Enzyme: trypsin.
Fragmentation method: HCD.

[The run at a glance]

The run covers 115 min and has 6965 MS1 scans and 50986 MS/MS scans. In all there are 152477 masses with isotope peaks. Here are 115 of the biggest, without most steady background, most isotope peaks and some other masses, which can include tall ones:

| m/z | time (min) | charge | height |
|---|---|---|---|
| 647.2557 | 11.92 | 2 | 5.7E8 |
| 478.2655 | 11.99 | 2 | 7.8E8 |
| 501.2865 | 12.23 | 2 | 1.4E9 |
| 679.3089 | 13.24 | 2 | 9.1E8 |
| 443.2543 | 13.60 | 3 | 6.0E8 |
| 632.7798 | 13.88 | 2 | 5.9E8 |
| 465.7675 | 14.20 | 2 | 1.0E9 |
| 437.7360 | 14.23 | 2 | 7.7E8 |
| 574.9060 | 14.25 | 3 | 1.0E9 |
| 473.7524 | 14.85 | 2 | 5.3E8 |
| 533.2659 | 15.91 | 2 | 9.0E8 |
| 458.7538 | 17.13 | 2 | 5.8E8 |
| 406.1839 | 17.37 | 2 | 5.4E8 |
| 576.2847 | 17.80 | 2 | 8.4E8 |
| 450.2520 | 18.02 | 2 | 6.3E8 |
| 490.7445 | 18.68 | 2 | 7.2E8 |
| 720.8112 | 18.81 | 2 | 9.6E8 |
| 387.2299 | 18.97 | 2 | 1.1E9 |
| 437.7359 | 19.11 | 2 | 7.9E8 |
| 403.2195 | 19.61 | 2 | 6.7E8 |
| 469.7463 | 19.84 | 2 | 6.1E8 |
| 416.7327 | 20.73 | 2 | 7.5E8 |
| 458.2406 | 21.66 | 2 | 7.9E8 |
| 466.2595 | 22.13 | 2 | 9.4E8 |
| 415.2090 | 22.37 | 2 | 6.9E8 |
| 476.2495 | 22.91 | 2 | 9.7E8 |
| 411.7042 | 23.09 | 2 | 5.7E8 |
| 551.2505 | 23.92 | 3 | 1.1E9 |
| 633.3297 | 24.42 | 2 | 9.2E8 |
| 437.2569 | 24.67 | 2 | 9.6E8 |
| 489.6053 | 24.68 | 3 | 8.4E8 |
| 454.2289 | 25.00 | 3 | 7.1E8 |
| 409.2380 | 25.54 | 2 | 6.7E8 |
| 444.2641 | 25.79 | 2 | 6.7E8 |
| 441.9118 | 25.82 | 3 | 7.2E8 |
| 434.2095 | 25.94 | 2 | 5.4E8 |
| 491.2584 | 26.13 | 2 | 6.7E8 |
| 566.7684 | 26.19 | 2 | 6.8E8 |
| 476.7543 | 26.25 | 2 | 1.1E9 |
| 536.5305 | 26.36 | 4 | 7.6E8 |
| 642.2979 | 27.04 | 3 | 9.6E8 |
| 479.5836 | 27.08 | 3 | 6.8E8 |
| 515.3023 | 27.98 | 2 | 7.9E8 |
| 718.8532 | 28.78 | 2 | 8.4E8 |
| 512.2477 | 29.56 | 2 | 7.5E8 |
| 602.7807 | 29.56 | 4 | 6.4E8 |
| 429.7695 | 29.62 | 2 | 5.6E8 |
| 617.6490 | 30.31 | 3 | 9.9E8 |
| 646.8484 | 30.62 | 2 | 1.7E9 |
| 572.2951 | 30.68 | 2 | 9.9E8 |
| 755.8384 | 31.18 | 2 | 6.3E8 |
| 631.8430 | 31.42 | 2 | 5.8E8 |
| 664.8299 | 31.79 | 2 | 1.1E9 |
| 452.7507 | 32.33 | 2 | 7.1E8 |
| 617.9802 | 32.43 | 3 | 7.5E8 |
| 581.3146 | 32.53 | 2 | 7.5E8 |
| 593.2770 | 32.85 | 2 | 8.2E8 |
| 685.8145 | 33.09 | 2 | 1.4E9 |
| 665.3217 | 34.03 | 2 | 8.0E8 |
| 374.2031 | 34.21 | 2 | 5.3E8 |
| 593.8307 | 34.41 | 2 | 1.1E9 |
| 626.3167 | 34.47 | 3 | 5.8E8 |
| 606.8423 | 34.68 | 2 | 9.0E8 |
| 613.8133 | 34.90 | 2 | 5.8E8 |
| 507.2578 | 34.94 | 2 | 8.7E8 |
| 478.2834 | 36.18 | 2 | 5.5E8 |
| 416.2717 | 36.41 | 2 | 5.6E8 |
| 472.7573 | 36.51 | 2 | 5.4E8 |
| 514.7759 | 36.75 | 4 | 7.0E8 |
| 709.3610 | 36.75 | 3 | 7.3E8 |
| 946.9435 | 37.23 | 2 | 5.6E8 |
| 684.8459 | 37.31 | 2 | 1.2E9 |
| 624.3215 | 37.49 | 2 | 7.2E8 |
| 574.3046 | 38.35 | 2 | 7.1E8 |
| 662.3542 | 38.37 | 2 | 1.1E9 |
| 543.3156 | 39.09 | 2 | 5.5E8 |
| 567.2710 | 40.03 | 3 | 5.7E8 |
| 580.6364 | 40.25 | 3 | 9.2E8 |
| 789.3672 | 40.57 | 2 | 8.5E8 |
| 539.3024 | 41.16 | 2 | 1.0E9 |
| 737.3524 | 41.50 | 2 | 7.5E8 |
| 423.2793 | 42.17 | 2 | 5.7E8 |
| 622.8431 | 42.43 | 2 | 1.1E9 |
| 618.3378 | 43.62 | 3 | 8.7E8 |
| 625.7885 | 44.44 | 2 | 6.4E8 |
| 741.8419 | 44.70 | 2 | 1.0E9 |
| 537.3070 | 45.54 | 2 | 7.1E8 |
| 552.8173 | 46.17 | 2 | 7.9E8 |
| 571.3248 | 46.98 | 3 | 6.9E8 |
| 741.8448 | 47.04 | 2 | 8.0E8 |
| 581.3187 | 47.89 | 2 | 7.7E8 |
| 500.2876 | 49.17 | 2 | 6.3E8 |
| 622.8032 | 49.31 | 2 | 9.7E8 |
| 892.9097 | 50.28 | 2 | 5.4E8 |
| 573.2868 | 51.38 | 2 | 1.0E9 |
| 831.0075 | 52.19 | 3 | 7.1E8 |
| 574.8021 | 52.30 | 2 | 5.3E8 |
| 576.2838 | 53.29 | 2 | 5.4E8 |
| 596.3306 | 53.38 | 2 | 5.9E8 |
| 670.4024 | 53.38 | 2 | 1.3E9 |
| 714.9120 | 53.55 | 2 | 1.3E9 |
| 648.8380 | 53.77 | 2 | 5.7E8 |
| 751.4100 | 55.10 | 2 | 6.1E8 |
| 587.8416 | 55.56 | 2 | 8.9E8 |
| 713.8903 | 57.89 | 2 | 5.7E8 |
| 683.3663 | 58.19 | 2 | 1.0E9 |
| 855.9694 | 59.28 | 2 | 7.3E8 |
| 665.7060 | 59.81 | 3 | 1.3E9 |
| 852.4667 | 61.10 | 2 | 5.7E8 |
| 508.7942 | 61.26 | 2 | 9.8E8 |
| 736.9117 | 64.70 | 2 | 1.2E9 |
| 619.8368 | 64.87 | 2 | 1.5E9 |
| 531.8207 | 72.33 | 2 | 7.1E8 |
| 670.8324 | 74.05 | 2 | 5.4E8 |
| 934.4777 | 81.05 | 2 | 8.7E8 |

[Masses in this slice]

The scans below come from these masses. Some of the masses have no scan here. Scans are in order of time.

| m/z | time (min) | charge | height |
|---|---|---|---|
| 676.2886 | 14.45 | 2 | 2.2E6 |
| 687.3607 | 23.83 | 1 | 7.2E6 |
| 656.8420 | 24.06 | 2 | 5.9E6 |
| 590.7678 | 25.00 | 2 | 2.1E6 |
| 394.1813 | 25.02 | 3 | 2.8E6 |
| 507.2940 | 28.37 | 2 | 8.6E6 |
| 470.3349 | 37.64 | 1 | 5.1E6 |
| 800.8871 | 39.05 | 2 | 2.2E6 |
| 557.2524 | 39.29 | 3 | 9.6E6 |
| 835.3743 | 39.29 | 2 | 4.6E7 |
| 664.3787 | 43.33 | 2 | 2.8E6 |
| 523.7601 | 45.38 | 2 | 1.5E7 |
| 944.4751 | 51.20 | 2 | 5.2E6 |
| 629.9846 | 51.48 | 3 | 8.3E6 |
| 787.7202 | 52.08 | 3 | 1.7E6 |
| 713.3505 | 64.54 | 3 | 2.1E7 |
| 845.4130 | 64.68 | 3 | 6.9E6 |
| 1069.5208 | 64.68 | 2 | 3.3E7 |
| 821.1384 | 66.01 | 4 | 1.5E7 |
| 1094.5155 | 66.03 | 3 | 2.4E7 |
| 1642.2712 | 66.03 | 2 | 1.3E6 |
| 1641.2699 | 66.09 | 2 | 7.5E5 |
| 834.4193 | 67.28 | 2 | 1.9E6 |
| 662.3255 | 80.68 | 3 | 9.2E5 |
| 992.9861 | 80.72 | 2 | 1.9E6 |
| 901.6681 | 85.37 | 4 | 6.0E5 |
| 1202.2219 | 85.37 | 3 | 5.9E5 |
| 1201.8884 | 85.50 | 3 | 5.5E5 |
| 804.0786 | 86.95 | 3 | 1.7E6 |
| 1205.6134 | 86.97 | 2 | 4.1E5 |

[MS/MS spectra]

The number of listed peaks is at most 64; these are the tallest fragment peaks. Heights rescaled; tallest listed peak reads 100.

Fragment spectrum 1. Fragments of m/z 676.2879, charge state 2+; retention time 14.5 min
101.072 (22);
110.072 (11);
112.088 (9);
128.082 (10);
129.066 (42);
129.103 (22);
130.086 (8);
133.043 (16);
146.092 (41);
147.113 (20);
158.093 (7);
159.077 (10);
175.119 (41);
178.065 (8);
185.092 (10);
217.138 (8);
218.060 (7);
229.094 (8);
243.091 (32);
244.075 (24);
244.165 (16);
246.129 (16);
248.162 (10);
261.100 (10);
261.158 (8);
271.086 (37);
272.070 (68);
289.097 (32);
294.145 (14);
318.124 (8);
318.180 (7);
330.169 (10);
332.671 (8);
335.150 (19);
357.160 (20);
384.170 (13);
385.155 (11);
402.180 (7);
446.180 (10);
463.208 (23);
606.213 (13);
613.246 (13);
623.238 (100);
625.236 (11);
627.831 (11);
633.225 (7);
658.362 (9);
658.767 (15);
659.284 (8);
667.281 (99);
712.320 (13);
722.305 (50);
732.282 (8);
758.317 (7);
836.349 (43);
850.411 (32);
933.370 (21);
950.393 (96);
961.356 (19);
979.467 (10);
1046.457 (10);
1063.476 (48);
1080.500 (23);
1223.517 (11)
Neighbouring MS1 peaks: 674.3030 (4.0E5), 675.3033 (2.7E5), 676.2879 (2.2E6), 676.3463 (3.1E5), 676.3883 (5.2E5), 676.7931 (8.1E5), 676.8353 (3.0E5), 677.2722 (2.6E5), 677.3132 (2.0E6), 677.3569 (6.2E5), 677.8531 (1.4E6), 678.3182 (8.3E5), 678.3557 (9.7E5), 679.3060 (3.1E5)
Marked peaks:
a1	101.072
Imm-R-NH3	112.088
Imm-C(cam)	133.043
y1-NH3	158.093
y1	175.119
int NN	229.094
a2	261.100
b2-H2O	271.086
b2-NH3	272.070
b2	289.097
y2-NH3	318.124
y2	335.150
b3-H2O	384.170
b3-NH3	385.155
b3	402.180
y3-NH3	446.180
y3	463.208
y4-NH3	606.213
y4	623.238
precursor-H2O(2+)	667.281
y5	722.305
y6	836.349
y7-NH3	933.370
y7	950.393
y8-NH3	1046.457
y8	1063.476
y9	1223.517
Peptide: QC(cam)INNVC(cam)QC(cam)R (very high)

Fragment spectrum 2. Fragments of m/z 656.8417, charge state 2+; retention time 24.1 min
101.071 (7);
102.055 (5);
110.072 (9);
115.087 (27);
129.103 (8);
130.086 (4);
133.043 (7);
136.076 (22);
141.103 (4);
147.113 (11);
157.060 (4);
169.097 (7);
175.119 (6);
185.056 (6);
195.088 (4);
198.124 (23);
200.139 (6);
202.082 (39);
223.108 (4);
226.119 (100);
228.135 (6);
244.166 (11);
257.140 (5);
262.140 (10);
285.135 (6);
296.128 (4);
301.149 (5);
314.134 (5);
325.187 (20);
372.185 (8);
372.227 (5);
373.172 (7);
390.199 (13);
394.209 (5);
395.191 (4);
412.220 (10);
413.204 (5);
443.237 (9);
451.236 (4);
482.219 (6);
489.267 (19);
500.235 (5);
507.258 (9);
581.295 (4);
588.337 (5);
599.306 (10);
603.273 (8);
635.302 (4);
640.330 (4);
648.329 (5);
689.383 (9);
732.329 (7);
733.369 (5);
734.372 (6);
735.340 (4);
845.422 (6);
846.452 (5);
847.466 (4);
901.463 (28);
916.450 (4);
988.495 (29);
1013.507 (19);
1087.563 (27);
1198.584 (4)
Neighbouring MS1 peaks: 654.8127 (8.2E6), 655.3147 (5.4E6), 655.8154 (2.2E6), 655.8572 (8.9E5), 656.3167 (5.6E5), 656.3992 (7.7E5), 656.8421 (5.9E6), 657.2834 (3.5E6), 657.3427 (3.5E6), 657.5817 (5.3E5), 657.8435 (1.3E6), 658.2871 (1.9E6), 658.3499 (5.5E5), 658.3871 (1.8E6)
Marked peaks:
Imm-Q	101.071
y1-H2O	129.103
y1-NH3	130.086
y1	147.113
a2	198.124
int QV-CO	200.139
b2	226.119
int QV	228.135
y2	262.140
int PDT	314.134
b3	325.187
y3-H2O	372.185
y3-NH3	373.172
y3	390.199
b4-H2O	394.209
b4-NH3	395.191
b4	412.220
int PDTV	413.204
y8(2+)	451.236
y4	489.267
y5	588.337
y11-H2O(2+)	599.306
int PDTVVQ	640.330
precursor-NH3(2+)	648.329
y6	689.383
y8	901.463
y9	988.495
y10	1087.563
Peptide: PQVSPDTVVQDK (very high)

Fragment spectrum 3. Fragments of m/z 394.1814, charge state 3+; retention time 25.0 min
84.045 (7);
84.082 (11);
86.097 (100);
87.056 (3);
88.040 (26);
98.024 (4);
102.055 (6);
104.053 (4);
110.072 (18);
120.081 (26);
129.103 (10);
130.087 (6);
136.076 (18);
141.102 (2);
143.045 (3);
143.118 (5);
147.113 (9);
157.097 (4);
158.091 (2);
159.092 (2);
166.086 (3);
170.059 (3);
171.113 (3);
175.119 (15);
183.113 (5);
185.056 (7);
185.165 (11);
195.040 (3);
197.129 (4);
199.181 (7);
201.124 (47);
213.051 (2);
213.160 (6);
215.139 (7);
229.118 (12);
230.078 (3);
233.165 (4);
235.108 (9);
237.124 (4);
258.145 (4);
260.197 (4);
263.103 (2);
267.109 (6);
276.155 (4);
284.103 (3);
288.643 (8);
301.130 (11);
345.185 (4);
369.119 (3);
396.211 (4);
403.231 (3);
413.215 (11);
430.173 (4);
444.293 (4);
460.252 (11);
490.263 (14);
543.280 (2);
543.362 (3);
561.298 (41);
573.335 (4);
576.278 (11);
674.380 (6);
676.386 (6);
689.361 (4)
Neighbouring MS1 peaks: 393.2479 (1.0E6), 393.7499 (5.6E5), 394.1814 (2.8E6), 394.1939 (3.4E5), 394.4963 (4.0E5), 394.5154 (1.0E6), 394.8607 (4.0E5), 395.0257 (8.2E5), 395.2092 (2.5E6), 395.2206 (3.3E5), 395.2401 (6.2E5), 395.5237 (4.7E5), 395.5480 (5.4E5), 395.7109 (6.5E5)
Marked peaks:
Imm-E-H2O	84.045
Imm-K-NH3	84.082
Imm-L/I	86.097
Imm-N	87.056
a1	88.040
Imm-E	102.055
Imm-H	110.072
Imm-F	120.081
y1-H2O	129.103
y1-NH3	130.087
Imm-Y	136.076
y1	147.113
b2-NH3	213.051
b2	230.078
int DF-CO	235.108
y2-H2O	258.145
int DF	263.103
int HE	267.109
y2	276.155
y4(2+)	288.643
int YH	301.130
y5(2+)	345.185
y3	413.215
int YHE	430.173
y4	576.278
y5	689.361
Peptide: DNDFIYHEK (very high)

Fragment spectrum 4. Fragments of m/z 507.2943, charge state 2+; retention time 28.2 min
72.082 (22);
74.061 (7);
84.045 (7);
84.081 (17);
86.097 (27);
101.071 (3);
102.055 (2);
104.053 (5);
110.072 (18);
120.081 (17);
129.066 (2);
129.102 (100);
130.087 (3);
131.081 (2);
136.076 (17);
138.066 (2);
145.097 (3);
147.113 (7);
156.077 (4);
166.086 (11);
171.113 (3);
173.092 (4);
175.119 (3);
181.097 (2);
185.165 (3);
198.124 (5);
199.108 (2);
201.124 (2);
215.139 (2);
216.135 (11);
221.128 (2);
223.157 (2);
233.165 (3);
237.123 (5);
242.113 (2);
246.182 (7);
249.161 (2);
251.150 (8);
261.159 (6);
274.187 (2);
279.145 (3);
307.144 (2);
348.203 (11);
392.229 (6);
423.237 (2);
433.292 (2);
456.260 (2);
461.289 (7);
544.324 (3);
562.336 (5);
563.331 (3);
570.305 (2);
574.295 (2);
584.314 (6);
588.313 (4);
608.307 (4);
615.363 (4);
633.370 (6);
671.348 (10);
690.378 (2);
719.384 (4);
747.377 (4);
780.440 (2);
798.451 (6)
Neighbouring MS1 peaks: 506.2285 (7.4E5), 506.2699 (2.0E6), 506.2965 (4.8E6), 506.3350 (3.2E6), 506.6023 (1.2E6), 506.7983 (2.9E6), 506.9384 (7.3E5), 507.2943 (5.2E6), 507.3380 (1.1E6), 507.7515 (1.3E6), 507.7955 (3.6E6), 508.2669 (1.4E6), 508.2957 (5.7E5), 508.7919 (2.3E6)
Marked peaks:
Imm-T	74.061
Imm-K-NH3	84.081
Imm-L/I	86.097
Imm-H	110.072
Imm-F	120.081
y1	166.086
b2-H2O	198.124
b2-NH3	199.108
b2	216.135
y2	237.123
int PIH	348.203
int HLTA	423.237
int PIHL	461.289
int PIHLT	562.336
b5	563.331
y5-H2O	570.305
y5	588.313
int PIHLTA	633.370
y7-H2O	780.440
y7	798.451
Peptide: SKPIHLTAF (moderate)

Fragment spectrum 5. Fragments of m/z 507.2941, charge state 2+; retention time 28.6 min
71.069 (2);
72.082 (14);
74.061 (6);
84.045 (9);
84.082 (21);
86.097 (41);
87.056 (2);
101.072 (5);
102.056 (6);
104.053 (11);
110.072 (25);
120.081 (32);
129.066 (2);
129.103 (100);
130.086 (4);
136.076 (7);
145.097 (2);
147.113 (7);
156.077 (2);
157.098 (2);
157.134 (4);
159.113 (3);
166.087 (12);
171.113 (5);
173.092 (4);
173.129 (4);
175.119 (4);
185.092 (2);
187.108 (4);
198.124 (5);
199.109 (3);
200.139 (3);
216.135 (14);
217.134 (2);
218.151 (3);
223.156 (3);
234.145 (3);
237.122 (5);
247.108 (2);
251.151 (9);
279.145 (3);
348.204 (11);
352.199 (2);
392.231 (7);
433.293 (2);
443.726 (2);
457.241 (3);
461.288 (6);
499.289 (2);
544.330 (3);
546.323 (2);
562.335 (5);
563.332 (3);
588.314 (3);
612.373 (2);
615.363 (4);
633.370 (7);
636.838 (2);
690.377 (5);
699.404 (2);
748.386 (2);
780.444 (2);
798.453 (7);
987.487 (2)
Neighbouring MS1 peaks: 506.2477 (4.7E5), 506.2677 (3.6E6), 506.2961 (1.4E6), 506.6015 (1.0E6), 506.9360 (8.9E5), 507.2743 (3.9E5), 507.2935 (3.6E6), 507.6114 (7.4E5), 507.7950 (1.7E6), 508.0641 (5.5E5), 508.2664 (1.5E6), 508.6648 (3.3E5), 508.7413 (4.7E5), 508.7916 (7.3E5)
Marked peaks:
Imm-T	74.061
Imm-K-NH3	84.082
Imm-L/I	86.097
Imm-H	110.072
Imm-F	120.081
y1	166.087
b2-H2O	198.124
b2-NH3	199.109
b2	216.135
y2	237.122
int PIH	348.204
int HLT	352.199
int PIHL	461.288
int PIHLT	562.335
b5	563.332
y5	588.314
int PIHLTA	633.370
y7-H2O	780.444
y7	798.453
Peptide: SKPIHLTAF (moderate)

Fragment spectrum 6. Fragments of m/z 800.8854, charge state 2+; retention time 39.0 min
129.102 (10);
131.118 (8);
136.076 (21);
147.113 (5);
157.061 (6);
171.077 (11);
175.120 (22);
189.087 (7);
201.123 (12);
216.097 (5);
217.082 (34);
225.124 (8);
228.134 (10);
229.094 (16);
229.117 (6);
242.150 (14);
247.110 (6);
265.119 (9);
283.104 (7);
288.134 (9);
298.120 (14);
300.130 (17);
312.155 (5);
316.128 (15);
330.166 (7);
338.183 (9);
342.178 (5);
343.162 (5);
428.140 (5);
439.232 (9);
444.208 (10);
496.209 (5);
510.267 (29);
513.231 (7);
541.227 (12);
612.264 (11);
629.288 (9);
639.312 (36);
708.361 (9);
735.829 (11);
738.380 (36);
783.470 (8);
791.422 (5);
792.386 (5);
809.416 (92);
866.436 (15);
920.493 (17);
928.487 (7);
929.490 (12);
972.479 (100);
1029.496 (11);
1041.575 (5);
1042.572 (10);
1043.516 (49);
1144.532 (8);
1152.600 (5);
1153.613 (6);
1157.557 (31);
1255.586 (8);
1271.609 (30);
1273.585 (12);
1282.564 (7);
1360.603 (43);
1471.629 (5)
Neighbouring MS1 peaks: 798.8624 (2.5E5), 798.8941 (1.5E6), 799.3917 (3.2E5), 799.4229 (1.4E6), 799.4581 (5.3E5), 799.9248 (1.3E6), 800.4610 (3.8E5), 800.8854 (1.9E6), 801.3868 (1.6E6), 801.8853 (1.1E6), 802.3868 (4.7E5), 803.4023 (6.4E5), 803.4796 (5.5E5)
Marked peaks:
Imm-Y	136.076
y1	175.120
a2	189.087
int DI-CO	201.123
b2	217.082
int IN	228.134
int NN	229.094
int DI	229.117
int TY-H2O	247.110
int TY	265.119
int NNA	300.130
b3-H2O	312.155
b3	330.166
y2	338.183
int INN	342.178
int DIN	343.162
y3	439.232
b4	444.208
y4	510.267
b5-NH3	541.227
b6-NH3	612.264
b6	629.288
y5	639.312
y6	738.380
y7	809.416
y8	972.479
y9	1043.516
b11-H2O	1144.532
y10	1157.557
y11	1271.609
Peptide: TDINNAYAVEATYR (very high)

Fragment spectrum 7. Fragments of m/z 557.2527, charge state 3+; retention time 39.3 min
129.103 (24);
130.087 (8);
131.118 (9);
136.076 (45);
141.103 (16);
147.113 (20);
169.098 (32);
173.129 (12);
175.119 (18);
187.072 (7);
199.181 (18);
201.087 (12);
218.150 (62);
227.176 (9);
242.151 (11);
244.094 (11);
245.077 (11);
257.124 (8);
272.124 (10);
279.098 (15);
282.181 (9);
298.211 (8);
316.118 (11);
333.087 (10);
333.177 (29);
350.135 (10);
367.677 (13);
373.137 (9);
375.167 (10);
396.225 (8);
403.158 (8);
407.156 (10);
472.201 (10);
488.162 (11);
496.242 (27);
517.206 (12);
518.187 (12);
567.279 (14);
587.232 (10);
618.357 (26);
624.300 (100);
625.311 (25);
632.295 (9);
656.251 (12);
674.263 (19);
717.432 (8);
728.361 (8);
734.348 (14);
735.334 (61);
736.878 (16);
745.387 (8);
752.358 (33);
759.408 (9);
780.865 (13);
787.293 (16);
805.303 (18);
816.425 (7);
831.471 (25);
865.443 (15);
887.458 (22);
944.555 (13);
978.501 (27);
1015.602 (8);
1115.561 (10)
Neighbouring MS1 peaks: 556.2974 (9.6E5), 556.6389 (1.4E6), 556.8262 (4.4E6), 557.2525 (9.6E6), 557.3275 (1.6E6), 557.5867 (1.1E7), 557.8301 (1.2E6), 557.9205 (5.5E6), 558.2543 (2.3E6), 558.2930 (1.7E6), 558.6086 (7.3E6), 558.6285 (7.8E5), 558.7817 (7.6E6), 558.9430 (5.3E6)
Marked peaks:
a2	129.103
y1-NH3	130.087
Imm-Y	136.076
y1	147.113
int DA	187.072
int AE	201.087
y2	218.150
int IQ	242.151
int GDA	244.094
int ED	245.077
int QGA	257.124
b3	272.124
int YD	279.098
y3	333.177
int AYD	350.135
y7-H2O(2+)	367.677
int GDAE	373.137
int GAYD	407.156
b5	472.201
y4	496.242
y5	567.279
b6	587.232
y6	624.300
b7-H2O	656.251
b7	674.263
y7-H2O	734.348
y7-NH3	735.334
y7	752.358
b8-H2O	787.293
b8	805.303
y8	865.443
Peptide: VGDAEDSMIQGAYDAK (very high)

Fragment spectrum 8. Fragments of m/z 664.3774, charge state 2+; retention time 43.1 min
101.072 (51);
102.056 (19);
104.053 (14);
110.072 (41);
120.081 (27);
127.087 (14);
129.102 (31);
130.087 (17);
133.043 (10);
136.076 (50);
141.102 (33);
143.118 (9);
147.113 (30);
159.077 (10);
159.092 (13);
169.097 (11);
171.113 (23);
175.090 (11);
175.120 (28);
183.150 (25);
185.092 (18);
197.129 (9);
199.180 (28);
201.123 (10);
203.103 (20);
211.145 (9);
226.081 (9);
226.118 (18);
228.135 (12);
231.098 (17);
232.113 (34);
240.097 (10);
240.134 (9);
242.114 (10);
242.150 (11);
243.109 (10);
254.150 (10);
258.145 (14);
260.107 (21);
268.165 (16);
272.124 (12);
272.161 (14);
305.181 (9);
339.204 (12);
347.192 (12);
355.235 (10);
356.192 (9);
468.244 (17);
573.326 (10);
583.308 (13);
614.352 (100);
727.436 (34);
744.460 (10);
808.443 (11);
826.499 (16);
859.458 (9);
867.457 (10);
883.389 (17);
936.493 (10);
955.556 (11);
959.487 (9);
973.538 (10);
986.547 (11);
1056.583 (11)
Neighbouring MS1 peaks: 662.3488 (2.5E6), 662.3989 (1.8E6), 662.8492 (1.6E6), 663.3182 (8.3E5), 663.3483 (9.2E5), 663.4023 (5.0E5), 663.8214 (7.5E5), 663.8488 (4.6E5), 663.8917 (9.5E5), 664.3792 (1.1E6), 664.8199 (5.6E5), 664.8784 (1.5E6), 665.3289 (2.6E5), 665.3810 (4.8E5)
Marked peaks:
a1	101.072
Imm-E	102.056
Imm-M	104.053
y1-H2O	129.102
y1-NH3	130.087
y1	147.113
b2-NH3	226.081
b2	243.109
y2-H2O	258.145
b3	356.192
Peptide: QNILVMKGAPEK (low)

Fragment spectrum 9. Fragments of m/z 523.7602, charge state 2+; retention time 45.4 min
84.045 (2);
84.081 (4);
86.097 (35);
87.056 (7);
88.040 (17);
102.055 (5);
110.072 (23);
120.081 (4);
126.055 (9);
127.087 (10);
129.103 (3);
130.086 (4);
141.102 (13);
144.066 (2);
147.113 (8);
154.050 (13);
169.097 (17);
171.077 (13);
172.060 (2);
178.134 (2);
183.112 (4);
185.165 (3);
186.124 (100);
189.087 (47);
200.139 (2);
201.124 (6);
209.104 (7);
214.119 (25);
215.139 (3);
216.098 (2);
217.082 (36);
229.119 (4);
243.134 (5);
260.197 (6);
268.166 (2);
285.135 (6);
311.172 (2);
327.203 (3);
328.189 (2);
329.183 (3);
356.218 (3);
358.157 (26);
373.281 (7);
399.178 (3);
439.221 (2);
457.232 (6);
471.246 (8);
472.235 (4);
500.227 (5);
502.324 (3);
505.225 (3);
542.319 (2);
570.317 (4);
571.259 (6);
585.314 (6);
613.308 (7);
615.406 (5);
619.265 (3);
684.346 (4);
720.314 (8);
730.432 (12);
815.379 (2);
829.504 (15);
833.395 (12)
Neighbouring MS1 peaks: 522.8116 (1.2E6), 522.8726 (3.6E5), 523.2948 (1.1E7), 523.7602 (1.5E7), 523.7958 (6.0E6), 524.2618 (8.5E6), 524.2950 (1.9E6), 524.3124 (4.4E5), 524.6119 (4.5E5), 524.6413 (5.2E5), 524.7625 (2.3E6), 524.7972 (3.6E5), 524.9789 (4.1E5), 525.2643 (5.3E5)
Marked peaks:
Imm-L/I	86.097
a1	87.056
Imm-H	110.072
Imm-F	120.081
a2	186.124
int HA	209.104
b2	214.119
int LT	215.139
int TN	216.098
int FH	285.135
int LTN-H2O	311.172
b3	327.203
int LTN	329.183
y3	358.157
int NFH	399.178
int TNFH	500.227
y4	505.225
y5	619.265
y6	720.314
y7-H2O	815.379
y7	833.395
Peptide: NVLTNFHAM (very high)

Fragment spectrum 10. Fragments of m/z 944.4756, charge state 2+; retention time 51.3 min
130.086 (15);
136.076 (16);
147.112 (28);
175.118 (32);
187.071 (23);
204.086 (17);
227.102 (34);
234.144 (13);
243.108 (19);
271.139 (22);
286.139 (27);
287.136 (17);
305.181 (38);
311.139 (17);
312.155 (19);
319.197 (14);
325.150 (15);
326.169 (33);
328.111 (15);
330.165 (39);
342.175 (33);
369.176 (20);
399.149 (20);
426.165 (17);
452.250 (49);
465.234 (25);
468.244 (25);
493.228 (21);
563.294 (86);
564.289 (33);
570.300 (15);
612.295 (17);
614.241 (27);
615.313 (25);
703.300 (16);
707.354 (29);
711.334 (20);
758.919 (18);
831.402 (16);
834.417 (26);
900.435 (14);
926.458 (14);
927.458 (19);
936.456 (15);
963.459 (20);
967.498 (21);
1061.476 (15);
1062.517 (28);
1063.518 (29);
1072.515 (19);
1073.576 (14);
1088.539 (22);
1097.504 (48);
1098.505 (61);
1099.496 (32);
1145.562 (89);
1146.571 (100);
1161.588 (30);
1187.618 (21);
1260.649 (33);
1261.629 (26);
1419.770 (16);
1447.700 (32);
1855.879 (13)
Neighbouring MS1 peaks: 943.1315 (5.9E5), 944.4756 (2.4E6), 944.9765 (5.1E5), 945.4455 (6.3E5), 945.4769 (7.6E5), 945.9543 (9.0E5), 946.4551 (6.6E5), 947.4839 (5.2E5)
Marked peaks:
y1-NH3	130.086
y1	147.112
b3	271.139
b4-NH3	325.150
b4	342.175
y10	1146.571
y11	1261.629
y12	1447.700
Peptide: VNGAVWDLDRPFEGNAK (high)

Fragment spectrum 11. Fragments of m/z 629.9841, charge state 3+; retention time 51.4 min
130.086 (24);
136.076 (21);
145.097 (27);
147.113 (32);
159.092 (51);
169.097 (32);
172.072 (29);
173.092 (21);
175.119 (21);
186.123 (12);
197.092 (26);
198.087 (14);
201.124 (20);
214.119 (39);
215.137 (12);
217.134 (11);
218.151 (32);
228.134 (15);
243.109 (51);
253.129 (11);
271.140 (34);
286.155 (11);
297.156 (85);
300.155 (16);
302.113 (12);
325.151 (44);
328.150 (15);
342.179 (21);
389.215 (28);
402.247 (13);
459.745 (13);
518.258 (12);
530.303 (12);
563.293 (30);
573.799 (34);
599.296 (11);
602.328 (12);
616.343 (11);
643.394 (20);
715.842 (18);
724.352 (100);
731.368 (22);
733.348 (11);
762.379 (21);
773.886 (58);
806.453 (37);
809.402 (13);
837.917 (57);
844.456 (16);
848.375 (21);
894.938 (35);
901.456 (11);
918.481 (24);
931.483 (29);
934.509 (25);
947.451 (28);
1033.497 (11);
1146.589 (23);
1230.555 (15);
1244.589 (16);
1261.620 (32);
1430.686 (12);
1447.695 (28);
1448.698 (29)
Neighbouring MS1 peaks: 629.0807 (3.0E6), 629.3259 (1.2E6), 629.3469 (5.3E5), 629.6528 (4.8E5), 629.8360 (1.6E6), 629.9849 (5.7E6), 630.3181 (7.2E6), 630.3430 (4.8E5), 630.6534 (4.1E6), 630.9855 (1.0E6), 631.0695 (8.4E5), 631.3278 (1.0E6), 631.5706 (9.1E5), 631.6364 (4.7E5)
Same neutral mass as scan 10, at another charge and at about the same time. Recurring here: scan 10's b3, b4, y1, y10, y11 and y12.
Marked peaks:
y1-NH3	130.086
y1	147.113
Imm-W	159.092
int NG	172.072
a2	186.123
b2-NH3	197.092
y2-NH3	201.124
b2	214.119
y2	218.151
int GAV	228.134
int NGA	243.109
b3-H2O	253.129
b3	271.140
int VW	286.155
int WD	302.113
b4-NH3	325.151
b4	342.179
y4	389.215
y8(2+)	459.745
y5	518.258
y10(2+)	573.799
y12-NH3(2+)	715.842
y12(2+)	724.352
y7	762.379
y13(2+)	773.886
y14(2+)	809.402
y15(2+)	837.917
y16(2+)	894.938
y8-NH3	901.456
y8	918.481
y10	1146.589
y11-NH3	1244.589
y11	1261.620
y12	1447.695
y12+i	1448.698
Peptide: VNGAVWDLDRPFEGNAK (very high)

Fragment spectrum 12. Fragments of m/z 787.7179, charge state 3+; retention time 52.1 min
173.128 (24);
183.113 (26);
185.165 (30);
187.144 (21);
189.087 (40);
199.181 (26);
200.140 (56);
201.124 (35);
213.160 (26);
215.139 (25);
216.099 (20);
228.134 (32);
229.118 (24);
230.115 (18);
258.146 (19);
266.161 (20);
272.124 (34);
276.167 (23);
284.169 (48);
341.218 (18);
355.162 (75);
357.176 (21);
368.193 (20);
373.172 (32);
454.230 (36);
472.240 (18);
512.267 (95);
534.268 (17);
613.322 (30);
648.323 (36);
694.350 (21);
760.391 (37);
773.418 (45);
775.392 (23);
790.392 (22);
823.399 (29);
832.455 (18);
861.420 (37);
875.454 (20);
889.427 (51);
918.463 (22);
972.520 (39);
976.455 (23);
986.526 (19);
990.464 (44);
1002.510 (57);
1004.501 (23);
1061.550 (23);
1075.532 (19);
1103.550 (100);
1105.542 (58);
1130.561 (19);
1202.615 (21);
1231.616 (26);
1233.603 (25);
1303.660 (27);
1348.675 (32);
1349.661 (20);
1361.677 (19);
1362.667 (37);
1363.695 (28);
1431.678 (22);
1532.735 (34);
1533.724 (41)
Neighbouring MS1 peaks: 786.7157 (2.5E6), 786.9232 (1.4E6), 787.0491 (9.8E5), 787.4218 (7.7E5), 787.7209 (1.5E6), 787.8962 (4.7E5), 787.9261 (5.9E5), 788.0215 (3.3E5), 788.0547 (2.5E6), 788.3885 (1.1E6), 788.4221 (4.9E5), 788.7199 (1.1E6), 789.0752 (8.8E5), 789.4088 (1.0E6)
Marked peaks:
b2	189.087
y2-H2O	266.161
y2	284.169
int LDQ	357.176
int ETQL	472.240
y4	512.267
y5	613.322
y6	760.391
y7	889.427
y8	1002.510
y9	1130.561
y10	1231.616
y12	1431.678
y13	1532.735
Peptide: STLDQNGITAETQLEFTPMHK (very high)

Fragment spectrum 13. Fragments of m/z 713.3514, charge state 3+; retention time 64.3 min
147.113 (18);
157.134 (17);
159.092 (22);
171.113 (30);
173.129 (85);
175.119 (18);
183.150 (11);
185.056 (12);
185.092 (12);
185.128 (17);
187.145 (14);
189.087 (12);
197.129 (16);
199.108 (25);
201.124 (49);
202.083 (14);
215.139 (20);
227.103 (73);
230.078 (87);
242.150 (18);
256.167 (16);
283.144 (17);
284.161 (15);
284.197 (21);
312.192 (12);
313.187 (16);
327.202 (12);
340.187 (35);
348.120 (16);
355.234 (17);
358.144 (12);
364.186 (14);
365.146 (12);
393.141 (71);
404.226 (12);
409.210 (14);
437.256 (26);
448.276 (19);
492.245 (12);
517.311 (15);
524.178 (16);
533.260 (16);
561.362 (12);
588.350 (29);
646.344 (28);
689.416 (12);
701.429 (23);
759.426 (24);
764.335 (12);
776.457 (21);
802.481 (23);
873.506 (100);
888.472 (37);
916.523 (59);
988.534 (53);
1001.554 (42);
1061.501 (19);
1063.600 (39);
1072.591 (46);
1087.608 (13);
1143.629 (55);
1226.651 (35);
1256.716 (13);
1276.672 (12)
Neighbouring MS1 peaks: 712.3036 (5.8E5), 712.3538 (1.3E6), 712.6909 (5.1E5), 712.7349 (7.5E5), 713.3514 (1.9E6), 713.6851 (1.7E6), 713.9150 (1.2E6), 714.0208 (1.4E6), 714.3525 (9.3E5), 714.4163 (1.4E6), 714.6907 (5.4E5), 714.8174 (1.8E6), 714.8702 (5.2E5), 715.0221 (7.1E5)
Marked peaks:
y1	147.113
a2	202.083
b2	230.078
int PEI	340.187
int MPE	358.144
a3	365.146
b3	393.141
y8(2+)	437.256
y4	448.276
b4	524.178
y5	561.362
y6	689.416
y7-NH3	759.426
y7	776.457
y8	873.506
y9	988.534
y10	1087.608
Peptide: DNYMPEISTVDPSQLTSIK (very high)
Likely interfering peptide: VAIAALEILQEEK (2+), giving b2 171.113, b3 284.197, b4 355.234, y4 533.260, y5 646.344, y7 888.472, y8 1001.554, y9 1072.591, y10 1143.629, y11 1256.716

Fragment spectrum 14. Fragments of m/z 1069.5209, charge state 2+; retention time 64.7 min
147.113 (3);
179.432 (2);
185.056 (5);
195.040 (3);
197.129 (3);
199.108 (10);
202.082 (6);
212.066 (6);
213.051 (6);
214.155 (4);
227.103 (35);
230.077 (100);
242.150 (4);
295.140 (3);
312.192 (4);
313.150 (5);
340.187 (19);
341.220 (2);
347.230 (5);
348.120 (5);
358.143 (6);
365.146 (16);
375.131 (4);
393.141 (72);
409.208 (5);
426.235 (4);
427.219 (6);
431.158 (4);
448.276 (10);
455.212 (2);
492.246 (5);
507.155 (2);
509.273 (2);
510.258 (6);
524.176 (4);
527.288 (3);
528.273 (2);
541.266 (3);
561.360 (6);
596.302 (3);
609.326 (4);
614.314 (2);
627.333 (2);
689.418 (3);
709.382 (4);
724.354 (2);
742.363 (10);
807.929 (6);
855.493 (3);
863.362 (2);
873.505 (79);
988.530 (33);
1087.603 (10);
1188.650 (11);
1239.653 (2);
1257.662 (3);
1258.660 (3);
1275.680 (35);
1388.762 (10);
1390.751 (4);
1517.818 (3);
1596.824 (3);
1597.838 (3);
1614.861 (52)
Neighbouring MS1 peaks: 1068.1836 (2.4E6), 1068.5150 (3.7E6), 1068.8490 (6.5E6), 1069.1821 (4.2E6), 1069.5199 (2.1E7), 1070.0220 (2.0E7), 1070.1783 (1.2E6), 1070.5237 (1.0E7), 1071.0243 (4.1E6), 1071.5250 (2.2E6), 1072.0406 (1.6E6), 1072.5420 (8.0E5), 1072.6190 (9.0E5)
The same neutral mass as scan 13, in a different charge state and at about the same time. The peaks in common include that scan's b4, y1, y4, y5, y6, y8, y9 and y10.
Marked peaks:
y1	147.113
int PE-CO	199.108
a2	202.082
b2-H2O	212.066
b2-NH3	213.051
int QL-CO	214.155
int PE	227.103
b2	230.077
int QL	242.150
int PSQ-H2O	295.140
int PSQ	313.150
int PEI	340.187
y3	347.230
int MPE	358.143
a3	365.146
b3-H2O	375.131
b3	393.141
int PSQL	426.235
int PEIS	427.219
y4	448.276
b4-NH3	507.155
b4	524.176
y5	561.360
int PSQLTS	614.314
int PEISTV	627.333
y6	689.418
y15(2+)	807.929
y8-H2O	855.493
b7	863.362
y8	873.505
y9	988.530
y10	1087.603
y11	1188.650
y12-H2O	1257.662
y12-NH3	1258.660
y12	1275.680
y13	1388.762
y14	1517.818
y15-NH3	1597.838
y15	1614.861
Peptide: DNYMPEISTVDPSQLTSIK (very high)

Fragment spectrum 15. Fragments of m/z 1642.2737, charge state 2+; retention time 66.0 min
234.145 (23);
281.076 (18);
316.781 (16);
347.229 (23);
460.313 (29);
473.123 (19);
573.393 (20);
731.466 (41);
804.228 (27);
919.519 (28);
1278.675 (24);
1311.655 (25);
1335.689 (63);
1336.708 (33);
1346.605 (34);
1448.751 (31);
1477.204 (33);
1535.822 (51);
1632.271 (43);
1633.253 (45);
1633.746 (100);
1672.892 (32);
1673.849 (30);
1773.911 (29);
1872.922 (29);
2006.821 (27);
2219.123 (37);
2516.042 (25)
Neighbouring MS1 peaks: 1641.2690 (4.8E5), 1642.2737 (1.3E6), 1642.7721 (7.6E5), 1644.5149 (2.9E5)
Marked peaks:
y2	234.145
y3	347.229
y4	460.313
y5	573.393
y7	731.466
b7-H2O	804.228
y9	919.519
y14	1278.675
y15	1335.689
y16	1448.751
y17	1535.822
precursor-H2O(2+)	1632.271
y18	1672.892
y19	1773.911
y23	2219.123
Peptide: EAEGC(cam)DC(cam)LQGFQLTHSLGGGTGSGMGTLLISK picked at isotope +2 (high)

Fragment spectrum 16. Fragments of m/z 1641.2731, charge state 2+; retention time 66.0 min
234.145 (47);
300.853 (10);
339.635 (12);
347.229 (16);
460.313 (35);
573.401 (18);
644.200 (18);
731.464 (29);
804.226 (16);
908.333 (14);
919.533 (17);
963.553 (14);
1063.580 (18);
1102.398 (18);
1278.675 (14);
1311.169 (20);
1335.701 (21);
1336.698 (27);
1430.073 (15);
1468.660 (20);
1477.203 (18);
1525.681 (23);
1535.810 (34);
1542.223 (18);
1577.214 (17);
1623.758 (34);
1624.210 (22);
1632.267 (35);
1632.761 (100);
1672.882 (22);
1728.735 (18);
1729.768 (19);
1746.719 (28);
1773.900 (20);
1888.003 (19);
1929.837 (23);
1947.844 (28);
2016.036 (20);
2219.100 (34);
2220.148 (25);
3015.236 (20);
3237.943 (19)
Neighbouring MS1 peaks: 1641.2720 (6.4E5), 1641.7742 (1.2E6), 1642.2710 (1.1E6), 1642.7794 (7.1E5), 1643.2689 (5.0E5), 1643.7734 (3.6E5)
Marked peaks:
y2	234.145
y3	347.229
y4	460.313
y5	573.401
b6-H2O	644.200
y7	731.464
b7-H2O	804.226
y9	919.533
y11	1063.580
b10-H2O	1102.398
y14	1278.675
y15	1335.701
y15+i	1336.698
y17	1535.810
precursor-H2O(2+)	1632.267
precursor-NH3(2+)	1632.761
y18	1672.882
b15	1746.719
y19	1773.900
b17-NH3	1929.837
Peptide: EAEGC(cam)DC(cam)LQGFQLTHSLGGGTGSGMGTLLISK (high)

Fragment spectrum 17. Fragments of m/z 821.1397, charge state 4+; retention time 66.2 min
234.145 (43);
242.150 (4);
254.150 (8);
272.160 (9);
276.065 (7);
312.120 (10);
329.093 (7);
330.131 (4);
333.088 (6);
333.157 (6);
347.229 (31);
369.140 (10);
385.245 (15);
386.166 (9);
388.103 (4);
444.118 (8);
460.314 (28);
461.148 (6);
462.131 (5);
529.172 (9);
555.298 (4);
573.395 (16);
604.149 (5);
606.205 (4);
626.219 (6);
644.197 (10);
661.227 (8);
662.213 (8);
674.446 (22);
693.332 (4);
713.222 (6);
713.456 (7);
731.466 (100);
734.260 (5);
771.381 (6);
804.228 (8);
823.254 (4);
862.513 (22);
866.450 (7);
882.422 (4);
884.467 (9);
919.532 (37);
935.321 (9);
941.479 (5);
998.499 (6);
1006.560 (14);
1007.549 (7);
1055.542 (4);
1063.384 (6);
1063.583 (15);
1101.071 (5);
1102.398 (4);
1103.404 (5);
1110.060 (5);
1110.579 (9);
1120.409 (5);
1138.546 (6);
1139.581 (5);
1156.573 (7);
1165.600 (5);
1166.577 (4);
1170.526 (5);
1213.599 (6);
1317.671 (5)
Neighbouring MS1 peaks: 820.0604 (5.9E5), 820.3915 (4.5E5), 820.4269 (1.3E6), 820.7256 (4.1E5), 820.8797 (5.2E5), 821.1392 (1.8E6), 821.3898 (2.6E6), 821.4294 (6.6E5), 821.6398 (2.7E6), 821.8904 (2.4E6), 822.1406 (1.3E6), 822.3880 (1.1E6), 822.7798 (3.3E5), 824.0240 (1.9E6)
The same neutral mass as scan 16, at another charge and at about the same time. The peaks in common include scan 16's y2, y3, y4, y5, y7, y9 and y11.
Marked peaks:
y2	234.145
int LQ	242.150
int GTL-H2O	254.150
int GTL	272.160
int C(cam)D	276.065
b3-H2O	312.120
b3	330.131
int GC(cam)D	333.088
int QGF	333.157
y3	347.229
b4-H2O	369.140
int GTLL	385.245
y4	460.314
int EGC(cam)D	462.131
b5-H2O	529.172
y5	573.395
b6-H2O	644.197
b6	662.213
y6	674.446
y7-H2O	713.456
y7	731.466
b7-H2O	804.228
y8	862.513
y9	919.532
b8	935.321
y10	1006.560
b9	1063.384
y11	1063.583
y23-H2O(2+)	1101.071
b10-H2O	1102.398
b10-H2O+i	1103.404
b10	1120.409
y24-NH3(2+)	1165.600
y15-H2O	1317.671
Peptide: EAEGC(cam)DC(cam)LQGFQLTHSLGGGTGSGMGTLLISK (high)

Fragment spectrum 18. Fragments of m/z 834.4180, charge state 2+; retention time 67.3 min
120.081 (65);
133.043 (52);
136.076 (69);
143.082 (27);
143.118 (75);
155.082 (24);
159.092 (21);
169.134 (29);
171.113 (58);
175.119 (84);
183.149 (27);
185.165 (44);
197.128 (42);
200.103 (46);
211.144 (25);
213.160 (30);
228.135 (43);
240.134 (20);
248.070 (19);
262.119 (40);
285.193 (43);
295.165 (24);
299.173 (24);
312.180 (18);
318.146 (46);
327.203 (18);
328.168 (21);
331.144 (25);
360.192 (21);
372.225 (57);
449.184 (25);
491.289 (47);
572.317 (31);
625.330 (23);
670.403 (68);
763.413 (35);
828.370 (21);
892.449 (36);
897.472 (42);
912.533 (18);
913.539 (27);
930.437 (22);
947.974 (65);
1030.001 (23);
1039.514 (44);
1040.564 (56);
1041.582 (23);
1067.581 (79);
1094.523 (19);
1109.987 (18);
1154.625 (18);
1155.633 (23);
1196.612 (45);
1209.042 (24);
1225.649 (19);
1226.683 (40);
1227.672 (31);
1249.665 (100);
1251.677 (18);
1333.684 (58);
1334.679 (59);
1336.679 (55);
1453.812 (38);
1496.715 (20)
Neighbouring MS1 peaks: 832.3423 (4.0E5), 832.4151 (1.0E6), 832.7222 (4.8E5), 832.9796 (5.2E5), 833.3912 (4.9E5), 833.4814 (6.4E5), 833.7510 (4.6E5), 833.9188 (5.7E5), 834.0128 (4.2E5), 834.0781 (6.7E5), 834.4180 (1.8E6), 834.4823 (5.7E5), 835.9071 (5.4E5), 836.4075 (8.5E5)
Marked peaks:
Imm-F	120.081
Imm-C(cam)	133.043
a2	143.118
Imm-W	159.092
b2	171.113
y1	175.119
b3	331.144
y10(2+)	625.330
y6	763.413
y7	892.449
y8	1039.514
y10	1249.665
y11	1336.679
y12	1496.715
Peptide: AVC(cam)SPLFETTWLSR picked at isotope +1 (very high)

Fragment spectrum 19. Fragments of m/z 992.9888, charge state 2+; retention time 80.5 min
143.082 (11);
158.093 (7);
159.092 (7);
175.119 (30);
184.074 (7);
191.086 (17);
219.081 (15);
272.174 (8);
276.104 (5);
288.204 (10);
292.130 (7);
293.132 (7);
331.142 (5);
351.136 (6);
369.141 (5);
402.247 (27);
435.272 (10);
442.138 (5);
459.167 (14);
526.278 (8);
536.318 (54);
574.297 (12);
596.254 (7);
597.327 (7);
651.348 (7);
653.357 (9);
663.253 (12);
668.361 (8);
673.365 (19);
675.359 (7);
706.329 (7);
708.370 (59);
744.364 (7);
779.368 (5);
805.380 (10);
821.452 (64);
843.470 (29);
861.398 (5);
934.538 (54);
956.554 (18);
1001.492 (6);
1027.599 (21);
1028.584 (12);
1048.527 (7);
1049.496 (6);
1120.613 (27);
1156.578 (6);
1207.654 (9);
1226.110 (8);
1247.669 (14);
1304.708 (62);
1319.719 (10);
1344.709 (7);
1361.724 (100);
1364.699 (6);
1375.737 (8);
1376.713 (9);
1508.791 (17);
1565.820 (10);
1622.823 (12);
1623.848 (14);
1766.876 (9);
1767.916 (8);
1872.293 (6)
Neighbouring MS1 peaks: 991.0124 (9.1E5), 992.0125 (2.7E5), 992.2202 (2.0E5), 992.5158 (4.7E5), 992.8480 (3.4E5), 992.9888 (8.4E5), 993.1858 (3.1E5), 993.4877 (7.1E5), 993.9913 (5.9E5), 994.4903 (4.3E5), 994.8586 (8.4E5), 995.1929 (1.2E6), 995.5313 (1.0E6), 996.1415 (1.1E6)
Marked peaks:
y1-NH3	158.093
Imm-W	159.092
y1	175.119
a2	191.086
b2	219.081
b3	276.104
y2	288.204
y3	435.272
b6-H2O	459.167
y4	536.318
y5	651.348
b8-H2O	663.253
y6	708.370
y7	821.452
y8	934.538
y9	1120.613
y10	1207.654
y11	1304.708
y12-NH3	1344.709
y12	1361.724
y13	1508.791
y14	1565.820
y15	1622.823
y17	1766.876
Peptide: SMGSGGFGPSWILGDTFIR (very high)

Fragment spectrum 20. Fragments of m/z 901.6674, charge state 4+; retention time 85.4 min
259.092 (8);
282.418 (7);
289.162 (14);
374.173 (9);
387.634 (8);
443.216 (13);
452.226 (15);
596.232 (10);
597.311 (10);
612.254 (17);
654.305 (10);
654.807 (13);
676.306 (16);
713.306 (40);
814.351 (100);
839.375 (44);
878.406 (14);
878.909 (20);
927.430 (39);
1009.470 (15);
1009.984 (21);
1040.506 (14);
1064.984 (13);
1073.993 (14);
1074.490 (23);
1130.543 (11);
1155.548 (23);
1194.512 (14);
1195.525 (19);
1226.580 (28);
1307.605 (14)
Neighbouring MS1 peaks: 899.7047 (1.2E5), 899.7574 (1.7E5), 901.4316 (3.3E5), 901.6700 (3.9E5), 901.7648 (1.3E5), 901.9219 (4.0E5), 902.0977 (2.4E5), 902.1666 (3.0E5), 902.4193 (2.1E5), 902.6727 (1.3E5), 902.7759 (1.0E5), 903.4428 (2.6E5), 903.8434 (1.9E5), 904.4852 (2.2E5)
Marked peaks:
y3	289.162
y4	452.226
y5	612.254
b11(2+)	654.305
b11(2+)+i	654.807
b5	676.306
y6	713.306
y7	814.351
b6	839.375
y8	927.430
y9	1040.506
y10	1155.548
b10	1194.512
b10+i	1195.525
y11	1226.580
b11	1307.605
Peptide: FVEHYYPGSNLQTFFESC(cam)GIADLITTC(cam)YGGR picked at isotope +1 (high)

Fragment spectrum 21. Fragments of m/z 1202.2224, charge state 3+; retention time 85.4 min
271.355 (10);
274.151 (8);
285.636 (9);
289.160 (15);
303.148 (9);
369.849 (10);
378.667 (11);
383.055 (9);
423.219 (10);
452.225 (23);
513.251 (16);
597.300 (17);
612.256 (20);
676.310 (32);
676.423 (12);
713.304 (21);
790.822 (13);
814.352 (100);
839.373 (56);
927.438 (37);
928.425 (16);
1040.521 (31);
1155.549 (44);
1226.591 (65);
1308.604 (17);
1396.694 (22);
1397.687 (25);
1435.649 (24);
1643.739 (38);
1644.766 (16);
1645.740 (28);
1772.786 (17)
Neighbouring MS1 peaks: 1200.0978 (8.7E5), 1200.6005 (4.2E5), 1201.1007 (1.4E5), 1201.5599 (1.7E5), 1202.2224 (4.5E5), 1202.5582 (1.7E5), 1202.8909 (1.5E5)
Marked peaks:
y3	289.160
y4	452.225
b4	513.251
int PGSNLQ	597.300
y5	612.256
b5	676.310
y6	713.304
y7	814.352
b6	839.373
y8	927.438
y9	1040.521
y10	1155.549
y11	1226.591
y13	1396.694
y13+i	1397.687
b12	1435.649
y15	1643.739
y16	1772.786
Peptide: FVEHYYPGSNLQTFFESC(cam)GIADLITTC(cam)YGGR picked at isotope +2 (high)

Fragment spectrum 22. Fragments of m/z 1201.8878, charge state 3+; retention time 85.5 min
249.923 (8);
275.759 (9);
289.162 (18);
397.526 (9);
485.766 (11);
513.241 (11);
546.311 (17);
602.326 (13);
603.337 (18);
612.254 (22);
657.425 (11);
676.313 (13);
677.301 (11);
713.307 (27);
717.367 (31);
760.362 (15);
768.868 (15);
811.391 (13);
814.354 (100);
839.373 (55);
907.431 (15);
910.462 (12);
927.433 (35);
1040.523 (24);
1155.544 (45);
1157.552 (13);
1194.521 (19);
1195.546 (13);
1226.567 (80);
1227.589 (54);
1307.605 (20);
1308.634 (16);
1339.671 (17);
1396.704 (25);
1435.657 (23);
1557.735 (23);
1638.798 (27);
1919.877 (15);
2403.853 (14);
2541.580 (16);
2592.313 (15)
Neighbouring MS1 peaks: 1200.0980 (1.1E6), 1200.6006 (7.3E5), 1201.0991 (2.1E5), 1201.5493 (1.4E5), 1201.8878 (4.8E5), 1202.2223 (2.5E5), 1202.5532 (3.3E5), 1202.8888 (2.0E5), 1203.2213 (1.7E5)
Marked peaks:
y3	289.162
b4	513.241
y5	612.254
b5	676.313
y6	713.307
b13(2+)	768.868
y7	814.354
b6	839.373
b15-NH3(2+)	907.431
y8	927.433
y9	1040.523
y10	1155.544
b10	1194.521
precursor-H2O(3+)	1195.546
y11	1226.567
b11	1307.605
y12	1339.671
y13	1396.704
b12	1435.657
y17	1919.877
Peptide: FVEHYYPGSNLQTFFESC(cam)GIADLITTC(cam)YGGR picked at isotope +1 (very high)

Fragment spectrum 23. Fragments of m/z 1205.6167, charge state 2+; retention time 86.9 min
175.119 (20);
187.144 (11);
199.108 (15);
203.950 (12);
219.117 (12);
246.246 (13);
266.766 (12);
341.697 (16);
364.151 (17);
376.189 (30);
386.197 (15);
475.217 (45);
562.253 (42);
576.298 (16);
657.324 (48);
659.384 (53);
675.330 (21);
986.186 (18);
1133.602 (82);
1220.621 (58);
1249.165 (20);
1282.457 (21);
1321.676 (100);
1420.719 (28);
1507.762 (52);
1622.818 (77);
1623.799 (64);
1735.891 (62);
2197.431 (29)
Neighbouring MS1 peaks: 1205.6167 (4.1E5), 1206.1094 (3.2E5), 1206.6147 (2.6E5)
Marked peaks:
y1	175.119
b2	199.108
int FES	364.151
b4	475.217
b5	562.253
b6-H2O	657.324
y6	659.384
b6	675.330
y10	1133.602
y11	1220.621
y12	1321.676
y13	1420.719
y14	1507.762
y15	1622.818
y16	1735.891
Peptide: PTFESLLDSVTSPVYDNVALSR (very high)

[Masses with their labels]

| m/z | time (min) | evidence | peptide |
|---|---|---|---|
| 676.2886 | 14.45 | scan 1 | QC(cam)INNVC(cam)QC(cam)R |
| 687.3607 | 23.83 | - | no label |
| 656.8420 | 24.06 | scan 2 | PQVSPDTVVQDK |
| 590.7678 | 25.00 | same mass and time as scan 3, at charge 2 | DNDFIYHEK |
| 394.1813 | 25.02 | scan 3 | DNDFIYHEK |
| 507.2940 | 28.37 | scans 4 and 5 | SKPIHLTAF (uncertain) |
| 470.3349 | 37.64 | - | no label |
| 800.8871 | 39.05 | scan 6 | TDINNAYAVEATYR |
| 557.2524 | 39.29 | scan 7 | VGDAEDSMIQGAYDAK |
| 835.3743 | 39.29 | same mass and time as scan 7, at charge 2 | VGDAEDSMIQGAYDAK |
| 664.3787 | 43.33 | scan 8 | QNILVMKGAPEK (uncertain) |
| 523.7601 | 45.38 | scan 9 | NVLTNFHAM |
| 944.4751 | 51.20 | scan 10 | VNGAVWDLDRPFEGNAK |
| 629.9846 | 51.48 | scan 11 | VNGAVWDLDRPFEGNAK |
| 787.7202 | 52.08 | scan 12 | STLDQNGITAETQLEFTPMHK |
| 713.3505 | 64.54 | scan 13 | DNYMPEISTVDPSQLTSIK |
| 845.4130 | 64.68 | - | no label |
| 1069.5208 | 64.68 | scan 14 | DNYMPEISTVDPSQLTSIK |
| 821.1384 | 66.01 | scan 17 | EAEGC(cam)DC(cam)LQGFQLTHSLGGGTGSGMGTLLISK |
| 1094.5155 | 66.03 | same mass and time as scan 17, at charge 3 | EAEGC(cam)DC(cam)LQGFQLTHSLGGGTGSGMGTLLISK |
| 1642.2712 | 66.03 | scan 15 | EAEGC(cam)DC(cam)LQGFQLTHSLGGGTGSGMGTLLISK picked at isotope +2 |
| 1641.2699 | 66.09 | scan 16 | EAEGC(cam)DC(cam)LQGFQLTHSLGGGTGSGMGTLLISK |
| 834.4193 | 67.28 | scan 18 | AVC(cam)SPLFETTWLSR picked at isotope +1 |
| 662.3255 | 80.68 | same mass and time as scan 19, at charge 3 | SMGSGGFGPSWILGDTFIR |
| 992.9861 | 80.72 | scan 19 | SMGSGGFGPSWILGDTFIR |
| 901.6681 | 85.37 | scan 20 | FVEHYYPGSNLQTFFESC(cam)GIADLITTC(cam)YGGR picked at isotope +1 |
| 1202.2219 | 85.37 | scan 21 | FVEHYYPGSNLQTFFESC(cam)GIADLITTC(cam)YGGR picked at isotope +2 |
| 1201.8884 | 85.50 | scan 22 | FVEHYYPGSNLQTFFESC(cam)GIADLITTC(cam)YGGR picked at isotope +1 |
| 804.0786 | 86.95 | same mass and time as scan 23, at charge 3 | PTFESLLDSVTSPVYDNVALSR |
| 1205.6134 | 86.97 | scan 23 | PTFESLLDSVTSPVYDNVALSR |